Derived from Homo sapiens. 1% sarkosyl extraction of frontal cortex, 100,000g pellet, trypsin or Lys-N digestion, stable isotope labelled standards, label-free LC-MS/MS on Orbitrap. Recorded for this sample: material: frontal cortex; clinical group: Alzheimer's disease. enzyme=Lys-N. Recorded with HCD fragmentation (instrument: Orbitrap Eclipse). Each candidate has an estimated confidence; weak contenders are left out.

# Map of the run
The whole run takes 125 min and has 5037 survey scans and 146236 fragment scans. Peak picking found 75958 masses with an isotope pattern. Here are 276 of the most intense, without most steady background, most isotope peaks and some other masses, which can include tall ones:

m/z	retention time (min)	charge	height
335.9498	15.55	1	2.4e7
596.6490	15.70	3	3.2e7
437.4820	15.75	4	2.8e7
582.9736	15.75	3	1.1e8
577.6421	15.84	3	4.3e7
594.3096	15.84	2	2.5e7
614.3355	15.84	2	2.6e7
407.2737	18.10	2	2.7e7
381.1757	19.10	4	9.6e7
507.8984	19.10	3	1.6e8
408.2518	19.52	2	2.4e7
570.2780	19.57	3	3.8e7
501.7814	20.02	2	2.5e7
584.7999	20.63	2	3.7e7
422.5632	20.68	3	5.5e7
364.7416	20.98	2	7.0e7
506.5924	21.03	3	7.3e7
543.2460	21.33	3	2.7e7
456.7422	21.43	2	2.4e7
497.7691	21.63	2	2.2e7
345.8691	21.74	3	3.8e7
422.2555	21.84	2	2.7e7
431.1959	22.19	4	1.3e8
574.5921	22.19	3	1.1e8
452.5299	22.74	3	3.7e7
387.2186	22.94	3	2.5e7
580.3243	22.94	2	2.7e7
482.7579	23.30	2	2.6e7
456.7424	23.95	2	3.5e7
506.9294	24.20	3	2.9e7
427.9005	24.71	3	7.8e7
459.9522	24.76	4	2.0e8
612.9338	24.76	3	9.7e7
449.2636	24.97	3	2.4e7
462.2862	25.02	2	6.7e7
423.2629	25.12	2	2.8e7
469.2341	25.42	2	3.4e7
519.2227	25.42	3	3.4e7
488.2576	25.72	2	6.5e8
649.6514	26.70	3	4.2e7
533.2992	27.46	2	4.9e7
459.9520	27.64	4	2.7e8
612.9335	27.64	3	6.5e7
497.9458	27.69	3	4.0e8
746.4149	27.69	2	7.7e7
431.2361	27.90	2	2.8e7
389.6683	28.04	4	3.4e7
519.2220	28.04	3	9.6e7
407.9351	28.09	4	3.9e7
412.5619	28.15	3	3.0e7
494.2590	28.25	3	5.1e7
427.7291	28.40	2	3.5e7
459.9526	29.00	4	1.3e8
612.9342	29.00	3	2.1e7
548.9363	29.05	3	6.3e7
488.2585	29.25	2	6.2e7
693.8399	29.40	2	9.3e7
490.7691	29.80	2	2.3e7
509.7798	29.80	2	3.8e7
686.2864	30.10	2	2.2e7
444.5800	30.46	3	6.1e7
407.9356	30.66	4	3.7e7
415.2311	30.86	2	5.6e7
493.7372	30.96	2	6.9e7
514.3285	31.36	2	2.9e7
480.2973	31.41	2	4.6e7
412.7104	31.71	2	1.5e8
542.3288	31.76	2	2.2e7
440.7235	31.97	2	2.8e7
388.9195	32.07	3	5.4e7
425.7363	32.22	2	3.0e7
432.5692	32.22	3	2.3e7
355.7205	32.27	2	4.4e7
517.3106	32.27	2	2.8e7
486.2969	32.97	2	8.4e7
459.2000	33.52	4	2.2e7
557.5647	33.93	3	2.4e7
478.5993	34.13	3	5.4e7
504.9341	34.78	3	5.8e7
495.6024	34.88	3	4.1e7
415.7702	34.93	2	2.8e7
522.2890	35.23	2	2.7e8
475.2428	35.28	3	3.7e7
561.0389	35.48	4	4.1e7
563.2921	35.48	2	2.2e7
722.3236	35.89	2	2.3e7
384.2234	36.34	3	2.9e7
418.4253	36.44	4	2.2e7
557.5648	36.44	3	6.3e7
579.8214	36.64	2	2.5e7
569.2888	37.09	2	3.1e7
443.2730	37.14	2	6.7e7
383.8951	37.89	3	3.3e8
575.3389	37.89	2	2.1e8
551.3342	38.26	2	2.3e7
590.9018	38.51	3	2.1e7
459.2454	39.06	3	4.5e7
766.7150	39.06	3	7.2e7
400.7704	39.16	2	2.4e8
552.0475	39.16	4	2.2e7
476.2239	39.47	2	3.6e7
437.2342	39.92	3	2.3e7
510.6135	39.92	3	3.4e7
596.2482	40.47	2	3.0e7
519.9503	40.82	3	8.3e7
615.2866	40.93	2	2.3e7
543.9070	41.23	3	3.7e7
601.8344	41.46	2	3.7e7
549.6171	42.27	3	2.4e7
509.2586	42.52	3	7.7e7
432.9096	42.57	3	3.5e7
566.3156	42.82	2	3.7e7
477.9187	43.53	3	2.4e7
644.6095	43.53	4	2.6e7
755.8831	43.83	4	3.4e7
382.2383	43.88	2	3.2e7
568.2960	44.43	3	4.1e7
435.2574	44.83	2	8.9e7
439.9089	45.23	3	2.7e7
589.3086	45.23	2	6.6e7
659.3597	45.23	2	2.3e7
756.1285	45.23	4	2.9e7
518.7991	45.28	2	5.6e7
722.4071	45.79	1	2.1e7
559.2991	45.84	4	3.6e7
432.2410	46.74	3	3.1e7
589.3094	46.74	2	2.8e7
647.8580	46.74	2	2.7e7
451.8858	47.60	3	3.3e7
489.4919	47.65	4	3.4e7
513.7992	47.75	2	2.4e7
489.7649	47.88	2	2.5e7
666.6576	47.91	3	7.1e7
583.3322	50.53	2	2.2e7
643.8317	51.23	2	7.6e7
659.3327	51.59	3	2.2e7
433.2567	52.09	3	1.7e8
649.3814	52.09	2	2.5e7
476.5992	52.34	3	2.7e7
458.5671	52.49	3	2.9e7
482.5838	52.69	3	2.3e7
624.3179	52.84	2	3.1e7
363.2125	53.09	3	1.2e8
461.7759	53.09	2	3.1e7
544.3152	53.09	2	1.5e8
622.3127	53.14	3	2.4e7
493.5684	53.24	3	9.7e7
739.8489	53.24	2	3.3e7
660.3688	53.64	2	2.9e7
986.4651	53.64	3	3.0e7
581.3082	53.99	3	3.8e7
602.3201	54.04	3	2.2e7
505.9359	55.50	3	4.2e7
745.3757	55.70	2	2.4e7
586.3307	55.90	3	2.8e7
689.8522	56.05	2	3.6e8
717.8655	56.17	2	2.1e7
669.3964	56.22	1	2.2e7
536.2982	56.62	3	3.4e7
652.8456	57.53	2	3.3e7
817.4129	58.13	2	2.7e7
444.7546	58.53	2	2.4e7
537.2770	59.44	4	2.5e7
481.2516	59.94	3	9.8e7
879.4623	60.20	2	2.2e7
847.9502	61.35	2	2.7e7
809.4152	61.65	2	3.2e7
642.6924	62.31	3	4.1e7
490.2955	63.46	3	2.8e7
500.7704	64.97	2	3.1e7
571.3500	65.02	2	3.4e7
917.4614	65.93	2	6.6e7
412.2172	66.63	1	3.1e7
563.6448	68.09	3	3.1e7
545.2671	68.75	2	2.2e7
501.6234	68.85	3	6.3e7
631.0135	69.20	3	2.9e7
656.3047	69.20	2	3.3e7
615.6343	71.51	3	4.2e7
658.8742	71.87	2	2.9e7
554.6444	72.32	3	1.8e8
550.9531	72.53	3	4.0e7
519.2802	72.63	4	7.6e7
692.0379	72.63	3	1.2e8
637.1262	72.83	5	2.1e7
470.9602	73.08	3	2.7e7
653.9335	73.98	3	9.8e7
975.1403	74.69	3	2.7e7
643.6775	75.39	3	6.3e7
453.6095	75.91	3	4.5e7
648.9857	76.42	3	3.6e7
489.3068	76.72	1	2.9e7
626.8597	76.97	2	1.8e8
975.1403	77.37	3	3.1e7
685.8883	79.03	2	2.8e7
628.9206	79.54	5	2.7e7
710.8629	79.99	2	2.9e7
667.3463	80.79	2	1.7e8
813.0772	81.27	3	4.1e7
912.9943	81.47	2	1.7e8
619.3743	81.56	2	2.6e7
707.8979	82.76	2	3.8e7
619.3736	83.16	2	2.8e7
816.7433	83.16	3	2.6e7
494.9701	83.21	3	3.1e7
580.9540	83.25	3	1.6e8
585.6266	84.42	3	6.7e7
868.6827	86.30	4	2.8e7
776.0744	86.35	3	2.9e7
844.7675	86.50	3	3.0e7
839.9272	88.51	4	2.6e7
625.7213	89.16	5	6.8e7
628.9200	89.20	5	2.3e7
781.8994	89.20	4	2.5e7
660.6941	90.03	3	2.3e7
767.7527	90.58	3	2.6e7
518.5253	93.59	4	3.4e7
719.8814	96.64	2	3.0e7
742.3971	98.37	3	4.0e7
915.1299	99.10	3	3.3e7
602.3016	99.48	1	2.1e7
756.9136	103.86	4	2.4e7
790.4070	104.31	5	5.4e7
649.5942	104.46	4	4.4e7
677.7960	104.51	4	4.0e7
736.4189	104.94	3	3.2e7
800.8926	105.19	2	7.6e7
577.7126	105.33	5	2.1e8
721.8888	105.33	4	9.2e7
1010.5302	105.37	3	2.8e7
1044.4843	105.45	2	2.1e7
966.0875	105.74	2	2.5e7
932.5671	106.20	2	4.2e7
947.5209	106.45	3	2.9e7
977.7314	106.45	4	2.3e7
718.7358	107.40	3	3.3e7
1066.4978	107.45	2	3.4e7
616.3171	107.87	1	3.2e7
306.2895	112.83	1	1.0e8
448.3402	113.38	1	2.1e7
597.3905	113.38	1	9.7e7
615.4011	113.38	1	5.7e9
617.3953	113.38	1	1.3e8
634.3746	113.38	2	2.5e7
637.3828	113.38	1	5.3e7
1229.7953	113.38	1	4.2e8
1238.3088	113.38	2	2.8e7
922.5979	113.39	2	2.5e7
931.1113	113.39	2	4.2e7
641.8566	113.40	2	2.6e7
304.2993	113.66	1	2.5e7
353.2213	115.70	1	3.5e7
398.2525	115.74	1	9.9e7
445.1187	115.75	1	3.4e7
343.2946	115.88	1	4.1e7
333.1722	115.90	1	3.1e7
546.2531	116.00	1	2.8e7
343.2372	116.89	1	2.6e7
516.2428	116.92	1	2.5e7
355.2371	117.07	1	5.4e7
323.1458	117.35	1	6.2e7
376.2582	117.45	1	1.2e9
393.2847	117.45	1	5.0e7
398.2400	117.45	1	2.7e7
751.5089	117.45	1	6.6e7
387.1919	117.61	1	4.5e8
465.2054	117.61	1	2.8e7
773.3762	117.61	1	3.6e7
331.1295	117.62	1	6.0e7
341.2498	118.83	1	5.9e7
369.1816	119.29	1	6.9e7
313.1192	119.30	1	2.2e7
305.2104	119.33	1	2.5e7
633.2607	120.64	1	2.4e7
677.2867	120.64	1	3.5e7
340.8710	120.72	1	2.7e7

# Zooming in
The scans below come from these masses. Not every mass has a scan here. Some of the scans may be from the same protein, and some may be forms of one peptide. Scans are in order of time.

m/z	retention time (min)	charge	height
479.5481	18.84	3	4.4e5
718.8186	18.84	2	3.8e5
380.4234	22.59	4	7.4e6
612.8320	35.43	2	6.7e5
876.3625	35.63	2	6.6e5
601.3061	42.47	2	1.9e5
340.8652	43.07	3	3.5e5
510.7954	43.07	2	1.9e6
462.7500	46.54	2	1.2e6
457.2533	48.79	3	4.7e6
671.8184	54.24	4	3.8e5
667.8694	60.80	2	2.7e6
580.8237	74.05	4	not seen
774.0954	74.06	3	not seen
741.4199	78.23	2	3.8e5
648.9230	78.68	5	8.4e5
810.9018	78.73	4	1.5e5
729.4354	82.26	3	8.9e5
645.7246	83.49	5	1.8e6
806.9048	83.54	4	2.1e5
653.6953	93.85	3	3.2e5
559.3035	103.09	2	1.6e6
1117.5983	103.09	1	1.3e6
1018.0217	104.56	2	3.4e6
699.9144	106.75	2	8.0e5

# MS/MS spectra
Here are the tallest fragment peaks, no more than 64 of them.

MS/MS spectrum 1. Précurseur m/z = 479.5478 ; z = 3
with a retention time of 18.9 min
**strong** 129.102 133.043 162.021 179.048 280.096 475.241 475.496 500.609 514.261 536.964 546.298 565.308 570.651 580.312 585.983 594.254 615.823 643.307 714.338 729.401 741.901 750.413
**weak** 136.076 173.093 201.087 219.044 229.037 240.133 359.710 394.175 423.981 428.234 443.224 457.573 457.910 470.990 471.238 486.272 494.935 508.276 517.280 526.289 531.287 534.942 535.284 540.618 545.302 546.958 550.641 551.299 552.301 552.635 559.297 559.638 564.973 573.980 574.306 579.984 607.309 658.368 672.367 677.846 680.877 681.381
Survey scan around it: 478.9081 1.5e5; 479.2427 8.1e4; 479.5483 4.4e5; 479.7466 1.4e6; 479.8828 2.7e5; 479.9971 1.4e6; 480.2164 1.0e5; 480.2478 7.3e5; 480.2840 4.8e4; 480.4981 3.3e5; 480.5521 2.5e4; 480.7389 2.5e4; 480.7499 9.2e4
Fragment matches: 133.043 [imm C(cam)], 394.175 [y3], 443.224 [b5], 514.261 [b6], 594.254 [y5], 643.307 [b7], 714.338 [b8]
Proposed sequence: KGGEAAEAEAEKC(cam)S (prob. 0.90)
From: Metallothionein-3 (MT3, P25713)

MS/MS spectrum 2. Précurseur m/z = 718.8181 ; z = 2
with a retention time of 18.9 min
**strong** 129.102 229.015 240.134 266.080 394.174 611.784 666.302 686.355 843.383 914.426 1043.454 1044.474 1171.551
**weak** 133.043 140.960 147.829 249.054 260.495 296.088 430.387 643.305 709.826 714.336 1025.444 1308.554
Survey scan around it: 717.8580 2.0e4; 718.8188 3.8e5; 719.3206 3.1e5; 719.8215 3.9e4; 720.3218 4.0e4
Same neutral mass as scan 1, at another charge and at about the same time. Recurring here: that scan's b7, b8 and y3.
Fragment matches: 133.043 [imm C(cam)], 266.080 [y2], 394.174 [y3], 643.305 [b7], 666.302 [b13^2], 709.826 [p-18^2], 714.336 [b8], 843.383 [b9], 914.426 [b10], 1025.444 [b11-18], 1043.454 [b11], 1171.551 [b12], 1308.554 [y13]
Proposed sequence: KGGEAAEAEAEKC(cam)S (prob. 0.99)
From: Metallothionein-3 (MT3, P25713)

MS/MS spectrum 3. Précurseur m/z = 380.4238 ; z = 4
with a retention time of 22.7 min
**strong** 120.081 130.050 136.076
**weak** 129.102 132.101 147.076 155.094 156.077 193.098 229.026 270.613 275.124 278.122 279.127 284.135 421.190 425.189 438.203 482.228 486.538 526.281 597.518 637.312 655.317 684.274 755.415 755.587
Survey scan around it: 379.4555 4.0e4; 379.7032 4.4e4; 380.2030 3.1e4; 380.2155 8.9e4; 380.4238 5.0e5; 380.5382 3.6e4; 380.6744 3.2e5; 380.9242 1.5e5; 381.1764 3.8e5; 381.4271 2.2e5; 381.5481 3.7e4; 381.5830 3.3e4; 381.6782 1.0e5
Fragment matches: none made
Proposed sequence: no reliable match

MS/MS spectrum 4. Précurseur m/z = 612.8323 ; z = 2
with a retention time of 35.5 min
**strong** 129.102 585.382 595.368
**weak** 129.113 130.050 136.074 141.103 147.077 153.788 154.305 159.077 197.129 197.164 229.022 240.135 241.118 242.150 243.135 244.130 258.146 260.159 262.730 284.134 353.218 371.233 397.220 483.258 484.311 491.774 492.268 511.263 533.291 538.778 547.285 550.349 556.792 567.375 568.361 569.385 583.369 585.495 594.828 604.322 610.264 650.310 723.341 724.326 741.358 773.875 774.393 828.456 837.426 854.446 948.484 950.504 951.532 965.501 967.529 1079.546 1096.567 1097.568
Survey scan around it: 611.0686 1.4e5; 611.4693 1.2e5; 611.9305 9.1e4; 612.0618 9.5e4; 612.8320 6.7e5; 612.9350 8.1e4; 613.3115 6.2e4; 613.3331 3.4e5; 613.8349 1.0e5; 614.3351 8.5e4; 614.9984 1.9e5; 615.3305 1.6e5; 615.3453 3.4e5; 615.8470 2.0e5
Fragment matches: 240.135 [b2-18], 241.118 [b2-17], 242.150 [y2-18], 243.135 [y2-17], 258.146 [b2], 260.159 [y2], 353.218 [b3-18], 371.233 [b3], 397.220 [y3], 483.258 [b8^2], 484.311 [b4], 511.263 [y4], 538.778 [b9-17^2], 547.285 [b9^2], 604.322 [p-17^2], 723.341 [y6-18], 724.326 [y6-17], 741.358 [y6], 828.456 [b7], 837.426 [y7-17], 854.446 [y7], 948.484 [b8-17], 950.504 [y8-17], 965.501 [b8], 967.529 [y8], 1079.546 [y9-17], 1096.567 [y9]
Proposed sequence: KELLTENHQL (prob. 0.99)
From: Optineurin (OPTN, Q96CV9)

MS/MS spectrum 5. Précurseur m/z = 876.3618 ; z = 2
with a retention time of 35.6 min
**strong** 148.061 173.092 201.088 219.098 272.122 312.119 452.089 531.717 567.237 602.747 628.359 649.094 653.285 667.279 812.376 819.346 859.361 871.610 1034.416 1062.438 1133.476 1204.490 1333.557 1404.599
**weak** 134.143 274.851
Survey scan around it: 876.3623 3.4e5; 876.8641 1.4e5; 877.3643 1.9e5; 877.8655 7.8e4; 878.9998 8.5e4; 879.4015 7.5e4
Fragment matches: 148.061 [y1], 201.088 [y2-18], 219.098 [y2], 272.122 [b2], 531.717 [b9^2], 567.237 [b10^2], 602.747 [b11^2], 667.279 [b12^2], 819.346 [b6], 1062.438 [b9], 1133.476 [b10], 1204.490 [b11], 1333.557 [b12], 1404.599 [b13]
Proposed sequence: (fo)-KDC(cam)VC(cam)KGGEAAEAEAE (prob. 0.75)
From: Metallothionein-3 (MT3, P25713), if the peptide is right

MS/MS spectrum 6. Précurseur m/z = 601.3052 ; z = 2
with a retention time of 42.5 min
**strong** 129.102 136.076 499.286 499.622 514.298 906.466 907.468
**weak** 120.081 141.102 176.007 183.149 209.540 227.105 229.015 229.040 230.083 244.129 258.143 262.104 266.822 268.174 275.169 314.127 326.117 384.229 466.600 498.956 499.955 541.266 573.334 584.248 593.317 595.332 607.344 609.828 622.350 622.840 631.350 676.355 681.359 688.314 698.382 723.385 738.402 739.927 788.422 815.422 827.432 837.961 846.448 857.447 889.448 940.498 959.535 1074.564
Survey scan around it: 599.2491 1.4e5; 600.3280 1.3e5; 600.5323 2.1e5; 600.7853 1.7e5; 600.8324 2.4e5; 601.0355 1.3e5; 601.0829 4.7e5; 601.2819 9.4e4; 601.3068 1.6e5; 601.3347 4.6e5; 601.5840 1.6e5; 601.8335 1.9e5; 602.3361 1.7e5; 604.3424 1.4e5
Fragment matches: 262.104 [y2], 514.298 [b5], 681.359 [b7-17], 688.314 [y6], 698.382 [b7], 827.432 [b8], 940.498 [b9]
Proposed sequence: KNSAIPSELNE (prob. 0.90)
From: Optineurin (OPTN, Q96CV9)

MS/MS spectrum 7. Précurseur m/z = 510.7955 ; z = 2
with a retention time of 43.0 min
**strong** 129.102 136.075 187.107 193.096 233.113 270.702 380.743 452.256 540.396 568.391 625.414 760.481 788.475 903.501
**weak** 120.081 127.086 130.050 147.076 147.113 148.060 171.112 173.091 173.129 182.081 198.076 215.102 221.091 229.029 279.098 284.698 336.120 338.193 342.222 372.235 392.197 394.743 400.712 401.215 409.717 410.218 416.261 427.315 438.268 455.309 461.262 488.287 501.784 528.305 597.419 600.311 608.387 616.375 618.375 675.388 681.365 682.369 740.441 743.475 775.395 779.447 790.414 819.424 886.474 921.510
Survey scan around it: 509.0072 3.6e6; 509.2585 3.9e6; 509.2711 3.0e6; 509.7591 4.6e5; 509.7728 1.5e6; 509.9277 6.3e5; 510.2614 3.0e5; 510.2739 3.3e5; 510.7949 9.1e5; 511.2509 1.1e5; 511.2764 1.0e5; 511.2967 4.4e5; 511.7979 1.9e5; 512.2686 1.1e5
Fragment matches: 136.075 [imm Y], 171.112 [internal-GI], 193.096 [internal-GY-28], 215.102 [y2-18], 221.091 [internal-GY], 233.113 [y2], 279.098 [internal-YD], 284.698 [b5^2], 336.120 [internal-GYD], 342.222 [b3], 394.743 [b7^2], 427.315 [a4], 452.256 [b8^2], 455.309 [b4], 501.784 [p-18^2], 540.396 [a5], 568.391 [b5], 597.419 [a6], 608.387 [b6-17], 625.414 [b6], 760.481 [a7], 788.475 [b7], 886.474 [b8-17], 903.501 [b8]
Proposed sequence: KRGIIGYDV (prob. 0.99)
From: ATP synthase F(0) complex subunit g, mitochondrial (ATP5MG, O75964)

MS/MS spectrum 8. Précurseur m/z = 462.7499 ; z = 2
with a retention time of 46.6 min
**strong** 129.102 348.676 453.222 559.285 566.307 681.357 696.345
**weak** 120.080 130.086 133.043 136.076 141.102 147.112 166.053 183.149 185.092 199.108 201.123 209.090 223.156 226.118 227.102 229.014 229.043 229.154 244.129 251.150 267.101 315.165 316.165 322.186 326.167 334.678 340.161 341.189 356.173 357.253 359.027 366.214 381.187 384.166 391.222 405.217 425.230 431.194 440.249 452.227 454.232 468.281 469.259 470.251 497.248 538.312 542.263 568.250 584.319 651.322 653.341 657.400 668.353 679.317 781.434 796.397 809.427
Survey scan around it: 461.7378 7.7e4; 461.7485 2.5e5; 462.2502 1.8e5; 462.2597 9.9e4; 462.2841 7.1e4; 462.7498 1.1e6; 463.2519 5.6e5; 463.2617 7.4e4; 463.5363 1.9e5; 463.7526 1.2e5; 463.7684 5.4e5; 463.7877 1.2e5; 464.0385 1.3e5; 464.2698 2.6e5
Fragment matches: 120.080 [imm F], 223.156 [internal-HL-28], 226.118 [b2-18], 227.102 [b2-17], 229.154 [y2], 244.129 [b2], 251.150 [internal-HL], 316.165 [internal-PFA], 322.186 [internal-AHL], 340.161 [b6-17^2], 341.189 [y6^2], 348.676 [b6^2], 356.173 [internal-FAH], 366.214 [y3], 405.217 [b7^2], 431.194 [internal-DPFA], 453.222 [internal-PFAH], 454.232 [p-17^2], 542.263 [b5-17], 559.285 [b5], 566.307 [internal-PFAHL], 584.319 [y5], 668.353 [a6], 679.317 [b6-17], 696.345 [b6], 781.434 [a7], 796.397 [y7], 809.427 [b7]
Proposed sequence: KDPFAHLP (prob. 0.99)
From: Elongation factor 1-gamma (EEF1G, P26641)

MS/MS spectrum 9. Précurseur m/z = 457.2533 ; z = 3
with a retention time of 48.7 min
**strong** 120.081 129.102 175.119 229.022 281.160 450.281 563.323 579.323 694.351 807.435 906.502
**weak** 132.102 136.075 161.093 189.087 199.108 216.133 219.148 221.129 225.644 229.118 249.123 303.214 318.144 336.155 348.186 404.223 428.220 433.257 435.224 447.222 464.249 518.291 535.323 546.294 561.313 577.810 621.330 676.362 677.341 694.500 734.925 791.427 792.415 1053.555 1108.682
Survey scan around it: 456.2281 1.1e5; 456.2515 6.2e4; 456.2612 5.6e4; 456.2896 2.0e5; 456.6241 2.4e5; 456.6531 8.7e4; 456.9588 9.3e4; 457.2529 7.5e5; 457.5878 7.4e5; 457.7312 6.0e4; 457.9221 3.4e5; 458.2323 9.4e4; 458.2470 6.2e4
Fragment matches: 120.081 [imm F], 161.093 [internal-ST-28], 175.119 [y1], 189.087 [internal-ST], 199.108 [b2-17], 216.133 [b2], 221.129 [internal-TF-28], 225.644 [y3^2], 229.118 [internal-LD], 249.123 [internal-TF], 281.160 [y4-18^2], 303.214 [y2], 318.144 [internal-STF-18], 336.155 [internal-STF], 404.223 [y6^2], 433.257 [y3-17], 435.224 [internal-STFV], 447.222 [b4-17], 450.281 [y3], 464.249 [b4], 535.323 [a5], 546.294 [b5-17], 561.313 [y4-18], 563.323 [b5], 577.810 [y9^2], 579.323 [y4], 621.330 [y10^2], 694.351 [y5], 791.427 [b7], 807.435 [y6], 906.502 [y7]
Proposed sequence: KSTFVLDEFKR (prob. 0.99)
From: Elongation factor 1-gamma (EEF1G, P26641)

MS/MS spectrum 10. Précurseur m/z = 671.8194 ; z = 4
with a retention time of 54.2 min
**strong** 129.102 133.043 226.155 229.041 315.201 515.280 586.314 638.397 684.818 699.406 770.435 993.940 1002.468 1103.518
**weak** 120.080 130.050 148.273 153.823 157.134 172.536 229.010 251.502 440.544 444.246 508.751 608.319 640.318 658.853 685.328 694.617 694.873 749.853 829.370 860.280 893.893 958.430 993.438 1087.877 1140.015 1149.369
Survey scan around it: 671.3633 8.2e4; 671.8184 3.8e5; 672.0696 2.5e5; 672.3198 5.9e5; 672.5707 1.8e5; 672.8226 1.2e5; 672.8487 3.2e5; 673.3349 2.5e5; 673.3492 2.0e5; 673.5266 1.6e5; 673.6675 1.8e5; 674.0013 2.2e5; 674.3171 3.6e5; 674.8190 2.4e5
Fragment matches: 129.102 [b2^2], 133.043 [imm C(cam)], 226.155 [internal-PK], 315.201 [y3], 444.246 [y4], 515.280 [y5], 586.314 [y6], 638.397 [b7], 684.818 [b13^2], 699.406 [y7], 770.435 [y8], 829.370 [b15^2], 893.893 [b16^2], 993.438 [b18^2], 993.940 [b18^2 13C]
Proposed sequence: KKAAAPAPEEEMDEC(cam)EQALAAEPKA (prob. 0.90)
From: Elongation factor 1-gamma (EEF1G, P26641)

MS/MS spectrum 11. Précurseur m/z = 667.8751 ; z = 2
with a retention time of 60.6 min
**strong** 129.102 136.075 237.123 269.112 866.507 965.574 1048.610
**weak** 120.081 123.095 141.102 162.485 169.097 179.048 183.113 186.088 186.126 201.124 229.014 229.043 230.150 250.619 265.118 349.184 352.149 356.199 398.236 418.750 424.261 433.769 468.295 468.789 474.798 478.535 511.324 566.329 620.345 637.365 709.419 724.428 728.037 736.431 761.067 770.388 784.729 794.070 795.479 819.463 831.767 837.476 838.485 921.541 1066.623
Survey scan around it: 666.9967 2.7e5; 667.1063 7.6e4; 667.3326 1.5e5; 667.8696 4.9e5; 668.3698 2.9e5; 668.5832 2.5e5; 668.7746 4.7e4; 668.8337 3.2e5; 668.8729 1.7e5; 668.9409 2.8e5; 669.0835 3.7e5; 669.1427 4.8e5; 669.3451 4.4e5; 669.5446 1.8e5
Fragment matches: 136.075 [imm Y], 141.102 [internal-PA-28], 169.097 [internal-PA], 183.113 [internal-VT-18], 186.088 [internal-NA], 201.124 [internal-VT], 230.150 [b2], 237.123 [internal-TY-28], 265.118 [internal-TY], 269.112 [y2], 352.149 [y3-18], 398.236 [b4], 511.324 [b5], 566.329 [internal-PALVNA], 724.428 [b7], 795.479 [b8], 866.507 [b9], 965.574 [b10], 1048.610 [b11-18], 1066.623 [b11]
Proposed sequence: KTPALVNAAVTYS (prob. 0.90)
From: ATP synthase F(0) complex subunit g, mitochondrial (ATP5MG, O75964)

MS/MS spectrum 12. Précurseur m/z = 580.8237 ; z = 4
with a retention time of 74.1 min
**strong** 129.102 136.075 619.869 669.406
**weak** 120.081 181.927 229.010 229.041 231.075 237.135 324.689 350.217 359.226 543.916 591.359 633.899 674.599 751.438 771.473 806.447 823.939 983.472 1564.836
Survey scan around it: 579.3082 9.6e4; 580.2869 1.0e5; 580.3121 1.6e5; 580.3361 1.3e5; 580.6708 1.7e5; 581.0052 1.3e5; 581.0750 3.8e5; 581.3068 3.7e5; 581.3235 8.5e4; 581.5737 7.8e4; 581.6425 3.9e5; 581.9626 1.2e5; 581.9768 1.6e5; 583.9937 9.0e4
Fragment matches: 136.075 [imm Y], 591.359 [y10^2], 619.869 [y11^2], 669.406 [y12^2], 983.472 [b9]
Proposed sequence: KYVDLGGSYVGPTQNRILRLA (prob. 0.60)
From: Amine oxidase [flavin-containing] B (MAOB, P27338), if the peptide is right

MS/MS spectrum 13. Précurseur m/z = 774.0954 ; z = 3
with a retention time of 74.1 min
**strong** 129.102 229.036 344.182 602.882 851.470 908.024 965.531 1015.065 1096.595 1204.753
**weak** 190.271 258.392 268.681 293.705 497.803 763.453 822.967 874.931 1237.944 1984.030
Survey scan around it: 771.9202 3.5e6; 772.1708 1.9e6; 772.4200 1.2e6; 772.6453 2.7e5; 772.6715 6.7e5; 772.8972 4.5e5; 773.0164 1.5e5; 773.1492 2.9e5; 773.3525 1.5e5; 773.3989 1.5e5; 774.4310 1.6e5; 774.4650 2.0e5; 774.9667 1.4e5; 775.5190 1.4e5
Fragment matches: 822.967 [y15^2], 851.470 [y16^2], 908.024 [y17^2], 965.531 [y18^2], 1015.065 [y19^2], 1096.595 [y20^2]
Proposed sequence: KYVDLGGSYVGPTQNRILRLA (prob. 0.90)
From: Amine oxidase [flavin-containing] B (MAOB, P27338)

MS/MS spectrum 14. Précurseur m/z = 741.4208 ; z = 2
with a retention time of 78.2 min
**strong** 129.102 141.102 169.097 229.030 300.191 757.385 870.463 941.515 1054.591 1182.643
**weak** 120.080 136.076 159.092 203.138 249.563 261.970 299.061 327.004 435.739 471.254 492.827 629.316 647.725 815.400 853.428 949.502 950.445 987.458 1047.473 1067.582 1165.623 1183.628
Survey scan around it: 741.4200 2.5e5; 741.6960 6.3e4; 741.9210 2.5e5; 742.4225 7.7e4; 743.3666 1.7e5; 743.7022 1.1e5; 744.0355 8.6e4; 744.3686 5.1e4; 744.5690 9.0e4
Fragment matches: 169.097 [b2-17], 203.138 [y2], 300.191 [y3], 435.739 [b8^2], 471.254 [b9^2], 629.316 [b6], 757.385 [b7], 853.428 [b8-17], 870.463 [b8], 941.515 [b9], 1054.591 [b10], 1165.623 [b11-17], 1182.643 [b11]
Proposed sequence: KGD(cam)VTAQIALQPAL (prob. 0.60); (cam)-KGDVTAQIALQPAL (prob. 0.05)
Positional isomers that this scan does not fully resolve.
From: Superoxide dismutase [Mn], mitochondrial (SOD2, P04179), if the peptide is right

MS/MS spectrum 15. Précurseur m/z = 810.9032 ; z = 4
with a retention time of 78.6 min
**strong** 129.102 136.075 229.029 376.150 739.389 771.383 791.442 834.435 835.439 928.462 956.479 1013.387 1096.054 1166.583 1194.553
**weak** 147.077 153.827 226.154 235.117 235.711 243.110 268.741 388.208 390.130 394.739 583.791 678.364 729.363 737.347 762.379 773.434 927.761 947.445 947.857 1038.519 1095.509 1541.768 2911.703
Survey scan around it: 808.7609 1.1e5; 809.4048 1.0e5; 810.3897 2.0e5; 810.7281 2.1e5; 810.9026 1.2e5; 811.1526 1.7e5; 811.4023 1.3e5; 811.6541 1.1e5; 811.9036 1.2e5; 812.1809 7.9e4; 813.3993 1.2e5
Fragment matches: 136.075 [imm Y], 235.117 [internal-PH], 243.110 [y2], 376.150 [internal-PYD], 388.208 [internal-LHH], 583.791 [b10^2], 678.364 [b6], 729.363 [b13^2], 739.389 [y13-64^2], 762.379 [y13-18^2], 771.383 [y13^2], 773.434 [b7-18], 791.442 [b7], 956.479 [y17^2], 1095.509 [y19^2], 1166.583 [b10], 1194.553 [y10], 1541.768 [y13]
Proposed sequence: KHSLPDLPYDYGALEPHINAQIM(ox)QLHHS (prob. 0.90)
From: Superoxide dismutase [Mn], mitochondrial (SOD2, P04179)

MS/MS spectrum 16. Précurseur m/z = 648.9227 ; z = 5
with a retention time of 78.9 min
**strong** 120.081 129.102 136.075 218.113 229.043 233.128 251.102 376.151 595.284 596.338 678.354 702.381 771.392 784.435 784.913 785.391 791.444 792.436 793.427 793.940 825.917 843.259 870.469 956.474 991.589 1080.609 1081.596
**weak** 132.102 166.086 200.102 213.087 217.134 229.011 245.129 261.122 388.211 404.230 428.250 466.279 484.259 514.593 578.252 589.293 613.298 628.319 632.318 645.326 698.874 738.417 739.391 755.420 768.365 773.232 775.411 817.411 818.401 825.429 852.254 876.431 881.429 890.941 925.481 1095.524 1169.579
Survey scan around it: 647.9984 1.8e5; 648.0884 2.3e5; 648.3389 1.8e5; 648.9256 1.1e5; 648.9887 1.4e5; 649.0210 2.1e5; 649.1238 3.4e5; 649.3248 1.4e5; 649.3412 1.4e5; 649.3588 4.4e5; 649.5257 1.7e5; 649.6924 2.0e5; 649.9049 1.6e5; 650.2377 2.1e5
The same neutral mass as scan 15, in a different charge state and at about the same time. Recurring here: that scan's b6, b7, y13^2, y17^2 and y19^2.
Fragment matches: 136.075 [imm Y], 376.151 [internal-PYD], 388.211 [internal-LHH], 466.279 [b4], 514.593 [y13^3], 645.326 [b17^3], 678.354 [b6], 739.391 [y13-64^2], 771.392 [y13^2], 791.444 [b7], 881.429 [y7], 956.474 [y17^2], 1095.524 [y19^2]
Proposed sequence: KHSLPDLPYDYGALEPHINAQIM(ox)QLHHS (prob. 0.90)
From: Superoxide dismutase [Mn], mitochondrial (SOD2, P04179)

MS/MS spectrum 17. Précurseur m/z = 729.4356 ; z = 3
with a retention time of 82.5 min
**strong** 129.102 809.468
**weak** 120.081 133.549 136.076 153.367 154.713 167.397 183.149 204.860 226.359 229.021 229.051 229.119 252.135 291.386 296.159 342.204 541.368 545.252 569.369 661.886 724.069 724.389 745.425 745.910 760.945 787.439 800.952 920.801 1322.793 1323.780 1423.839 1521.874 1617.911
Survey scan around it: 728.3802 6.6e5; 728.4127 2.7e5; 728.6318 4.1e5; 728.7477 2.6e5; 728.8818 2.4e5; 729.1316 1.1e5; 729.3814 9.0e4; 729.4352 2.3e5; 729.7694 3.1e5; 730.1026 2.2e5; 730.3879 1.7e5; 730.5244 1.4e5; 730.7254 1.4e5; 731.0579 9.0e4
Fragment matches: 129.102 [y1-18], 229.119 [internal-VE], 296.159 [internal-PPT], 342.204 [internal-VEL], 569.369 [b5], 661.886 [y12^2], 760.945 [y14^2], 800.952 [y15-17^2], 809.468 [y15^2], 1322.793 [y12], 1423.839 [y13], 1617.911 [y15]
Proposed sequence: KVELVPPTPAEIPRAIQSLK (prob. 0.60)
From: ATP synthase F(0) complex subunit g, mitochondrial (ATP5MG, O75964), if the peptide is right

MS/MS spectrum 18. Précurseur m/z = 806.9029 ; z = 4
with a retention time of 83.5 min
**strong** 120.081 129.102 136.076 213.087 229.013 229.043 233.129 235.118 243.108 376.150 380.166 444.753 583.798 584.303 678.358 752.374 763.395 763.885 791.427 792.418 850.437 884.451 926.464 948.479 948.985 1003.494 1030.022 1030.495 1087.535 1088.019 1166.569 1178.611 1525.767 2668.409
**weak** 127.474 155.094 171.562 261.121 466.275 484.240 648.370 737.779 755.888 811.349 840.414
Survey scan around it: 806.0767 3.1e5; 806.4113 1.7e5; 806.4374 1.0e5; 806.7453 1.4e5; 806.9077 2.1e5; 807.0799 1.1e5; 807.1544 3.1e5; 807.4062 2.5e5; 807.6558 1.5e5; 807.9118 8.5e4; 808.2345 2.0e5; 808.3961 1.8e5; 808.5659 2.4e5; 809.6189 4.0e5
Relative to scan 16, this peptide measures about 15.99 Da lighter. Recurring here: that scan's b4, b6 and b7. Shifted by that mass, divided by the ion's charge: that scan's y13^2 to 763.395, y17^2 to 948.479, y19^2 to 1087.535.
Fragment matches: 136.076 [imm Y], 213.087 [internal-PD], 233.129 [internal-PY-28], 235.118 [internal-PH], 243.108 [y2], 261.121 [internal-PY], 376.150 [internal-PYD], 380.166 [y3], 444.753 [b8^2], 466.275 [b4], 583.798 [b10^2], 584.303 [b10^2 13C], 678.358 [b6], 763.395 [y13^2], 791.427 [b7], 850.437 [b15^2], 884.451 [y15^2], 948.479 [y17^2], 948.985 [y17^2 13C], 1030.022 [y18^2], 1087.535 [y19^2], 1166.569 [b10], 1525.767 [y13]
Proposed sequence: KHSLPDLPYDYGALEPHINAQIMQLHHS (prob. 0.90)
From: Superoxide dismutase [Mn], mitochondrial (SOD2, P04179)

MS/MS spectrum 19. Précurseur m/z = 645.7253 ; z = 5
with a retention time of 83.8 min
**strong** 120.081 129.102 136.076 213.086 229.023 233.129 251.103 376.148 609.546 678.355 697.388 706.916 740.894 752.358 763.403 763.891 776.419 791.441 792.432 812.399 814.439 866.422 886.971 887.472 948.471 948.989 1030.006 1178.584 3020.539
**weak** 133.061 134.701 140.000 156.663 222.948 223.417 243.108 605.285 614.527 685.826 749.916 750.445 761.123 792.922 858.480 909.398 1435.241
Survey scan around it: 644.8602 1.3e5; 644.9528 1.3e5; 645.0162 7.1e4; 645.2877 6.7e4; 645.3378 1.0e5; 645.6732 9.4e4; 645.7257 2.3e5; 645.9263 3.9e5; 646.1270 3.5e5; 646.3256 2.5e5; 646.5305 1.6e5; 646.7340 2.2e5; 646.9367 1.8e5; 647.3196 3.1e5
The same neutral mass as scan 18, at another charge and at about the same time. Shared peaks include that scan's b6, b7, y2, y13^2, y17^2 and y18^2.
Fragment matches: 136.076 [imm Y], 243.108 [y2], 376.148 [internal-PYD], 678.355 [b6], 752.358 [y6], 763.403 [y13^2], 791.441 [b7], 948.471 [y17^2], 1030.006 [y18^2], 1178.584 [y10]
Proposed sequence: KHSLPDLPYDYGALEPHINAQIMQLHHS (prob. 0.90)
From: Superoxide dismutase [Mn], mitochondrial (SOD2, P04179)

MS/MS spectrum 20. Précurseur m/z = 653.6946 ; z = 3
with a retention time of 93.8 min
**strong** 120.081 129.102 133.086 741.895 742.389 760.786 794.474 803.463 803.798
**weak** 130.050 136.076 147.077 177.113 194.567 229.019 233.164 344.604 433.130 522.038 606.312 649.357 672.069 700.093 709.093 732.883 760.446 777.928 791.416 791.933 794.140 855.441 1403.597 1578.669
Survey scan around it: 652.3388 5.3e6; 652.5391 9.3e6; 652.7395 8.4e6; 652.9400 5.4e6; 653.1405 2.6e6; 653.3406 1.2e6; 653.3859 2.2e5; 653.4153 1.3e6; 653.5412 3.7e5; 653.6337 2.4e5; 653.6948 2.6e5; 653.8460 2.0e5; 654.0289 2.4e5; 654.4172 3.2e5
Fragment matches: none made
Proposed sequence: no peptide assigned

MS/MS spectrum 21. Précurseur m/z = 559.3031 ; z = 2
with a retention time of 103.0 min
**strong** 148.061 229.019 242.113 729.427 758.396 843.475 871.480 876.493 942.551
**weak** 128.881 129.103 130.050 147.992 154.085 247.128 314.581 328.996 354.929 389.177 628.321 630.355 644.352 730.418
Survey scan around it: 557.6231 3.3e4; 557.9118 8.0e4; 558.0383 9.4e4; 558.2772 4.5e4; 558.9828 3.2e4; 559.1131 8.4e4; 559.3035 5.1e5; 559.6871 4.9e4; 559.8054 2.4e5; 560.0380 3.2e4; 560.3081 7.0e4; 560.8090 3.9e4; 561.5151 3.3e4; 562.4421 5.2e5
Fragment matches: 130.050 [y1-18], 148.061 [y1], 242.113 [b2], 247.128 [y2], 389.177 [b3], 630.355 [y5], 644.352 [b5], 729.427 [y6], 758.396 [b6], 871.480 [b7], 876.493 [y7]
Proposed sequence: (ac)-AQFVRNLVE (prob. 0.99)
From: ATP synthase F(0) complex subunit g, mitochondrial (ATP5MG, O75964)

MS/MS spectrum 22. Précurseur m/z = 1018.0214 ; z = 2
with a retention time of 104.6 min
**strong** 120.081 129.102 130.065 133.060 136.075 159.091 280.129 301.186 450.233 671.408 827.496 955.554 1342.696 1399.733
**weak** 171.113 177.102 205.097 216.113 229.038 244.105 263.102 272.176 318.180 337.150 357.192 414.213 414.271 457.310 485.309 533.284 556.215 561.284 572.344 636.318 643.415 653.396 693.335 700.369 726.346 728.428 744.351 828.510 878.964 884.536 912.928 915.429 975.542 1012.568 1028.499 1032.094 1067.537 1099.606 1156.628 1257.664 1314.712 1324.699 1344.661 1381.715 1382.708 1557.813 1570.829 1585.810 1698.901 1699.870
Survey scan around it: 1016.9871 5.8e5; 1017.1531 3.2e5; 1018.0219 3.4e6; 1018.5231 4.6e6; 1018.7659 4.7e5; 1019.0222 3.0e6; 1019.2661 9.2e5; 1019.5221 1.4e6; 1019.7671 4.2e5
Fragment matches: 120.081 [imm F], 133.060 [y1], 159.091 [imm W], 171.113 [internal-LG], 177.102 [internal-GF-28], 205.097 [internal-GF], 216.113 [internal-GW-28], 244.105 [internal-GW], 263.102 [y2-17], 280.129 [y2], 318.180 [internal-LGF], 337.150 [y3], 357.192 [internal-GWL], 414.213 [internal-GWLG], 414.271 [b4], 450.233 [y4], 457.310 [a5], 485.309 [b5], 572.344 [b6], 636.318 [y5], 643.415 [a7], 653.396 [b7-18], 671.408 [b7], 693.335 [y6], 700.369 [b15^2], 728.428 [b8], 827.496 [b9], 955.554 [b10], 1012.568 [b11], 1099.606 [b12], 1156.628 [b13], 1314.712 [a14], 1324.699 [b14-18], 1342.696 [b14], 1381.715 [b15-18], 1382.708 [b15-17], 1399.733 [b15], 1557.813 [a16], 1585.810 [b16], 1698.901 [b17]
Proposed sequence: KLTAASVGVQGSGWGWLGFN (prob. 0.99)
From: Superoxide dismutase [Mn], mitochondrial (SOD2, P04179)

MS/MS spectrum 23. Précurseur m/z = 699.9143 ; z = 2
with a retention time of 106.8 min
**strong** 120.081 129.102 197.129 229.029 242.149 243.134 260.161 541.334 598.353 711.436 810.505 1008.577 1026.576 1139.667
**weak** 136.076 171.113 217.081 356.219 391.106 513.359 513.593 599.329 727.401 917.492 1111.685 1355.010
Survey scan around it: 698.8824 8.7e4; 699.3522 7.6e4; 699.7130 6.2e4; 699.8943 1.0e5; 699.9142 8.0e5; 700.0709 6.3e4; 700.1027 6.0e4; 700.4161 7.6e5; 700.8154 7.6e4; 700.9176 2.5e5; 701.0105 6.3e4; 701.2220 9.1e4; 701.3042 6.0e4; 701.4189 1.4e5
Fragment matches: 171.113 [internal-LG], 217.081 [internal-SE], 242.149 [y2-18], 243.134 [y2-17], 260.161 [y2], 356.219 [b7^2], 541.334 [b5], 598.353 [b6], 711.436 [b7], 810.505 [b8], 1008.577 [b10-18], 1026.576 [b10], 1139.667 [b11]
Proposed sequence: KADLLGIVSELQL (prob. 0.99)
From: Optineurin (OPTN, Q96CV9)

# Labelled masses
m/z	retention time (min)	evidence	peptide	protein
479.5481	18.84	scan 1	KGGEAAEAEAEKC(cam)S	MT3
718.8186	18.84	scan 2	KGGEAAEAEAEKC(cam)S	MT3
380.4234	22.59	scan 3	unknown	-
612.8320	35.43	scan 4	KELLTENHQL	OPTN
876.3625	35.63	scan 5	(fo)-KDC(cam)VC(cam)KGGEAAEAEAE (uncertain)	MT3, if the peptide is right
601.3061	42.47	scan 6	KNSAIPSELNE	OPTN
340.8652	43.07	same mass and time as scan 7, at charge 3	KRGIIGYDV	ATP5MG
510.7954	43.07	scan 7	KRGIIGYDV	ATP5MG
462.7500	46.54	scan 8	KDPFAHLP	EEF1G
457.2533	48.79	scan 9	KSTFVLDEFKR	EEF1G
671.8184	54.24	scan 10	KKAAAPAPEEEMDEC(cam)EQALAAEPKA	EEF1G
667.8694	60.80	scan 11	KTPALVNAAVTYS	ATP5MG
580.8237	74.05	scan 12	KYVDLGGSYVGPTQNRILRLA (uncertain)	MAOB, if the peptide is right
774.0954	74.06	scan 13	KYVDLGGSYVGPTQNRILRLA	MAOB
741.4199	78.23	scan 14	KGD(cam)VTAQIALQPAL (uncertain)	SOD2, if the peptide is right
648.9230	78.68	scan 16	KHSLPDLPYDYGALEPHINAQIM(ox)QLHHS	SOD2
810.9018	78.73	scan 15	KHSLPDLPYDYGALEPHINAQIM(ox)QLHHS	SOD2
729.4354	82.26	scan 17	KVELVPPTPAEIPRAIQSLK (uncertain)	ATP5MG, if the peptide is right
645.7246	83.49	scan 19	KHSLPDLPYDYGALEPHINAQIMQLHHS	SOD2
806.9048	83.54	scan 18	KHSLPDLPYDYGALEPHINAQIMQLHHS	SOD2
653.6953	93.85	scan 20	unknown	-
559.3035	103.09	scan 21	(ac)-AQFVRNLVE	ATP5MG
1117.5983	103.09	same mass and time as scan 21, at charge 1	(ac)-AQFVRNLVE	ATP5MG
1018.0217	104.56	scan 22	KLTAASVGVQGSGWGWLGFN	SOD2
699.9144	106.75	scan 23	KADLLGIVSELQL	OPTN

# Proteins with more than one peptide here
- Scans 4, 6 and 23: 3 peptides of Optineurin (OPTN, Q96CV9). These scans cover residues 45-54, 154-166 and 340-350 of its 577 residues.
- Scans 7, 11 and 21: 3 peptides of ATP synthase F(0) complex subunit g, mitochondrial (ATP5MG, O75964). These scans cover residues 2-23 and 95-103 of its 103 residues. Scan 17 may belong here too.
- Scans 8, 9 and 10: 3 peptides of Elongation factor 1-gamma (EEF1G, P26641). These scans cover residues 252-295 of its 437 residues.
- Scans 15, 16, 18, 19 and 22: 2 peptides of Superoxide dismutase [Mn], mitochondrial (SOD2, P04179). These scans cover residues 25-52 and 134-153 of its 222 residues. Scan 14 may belong here too.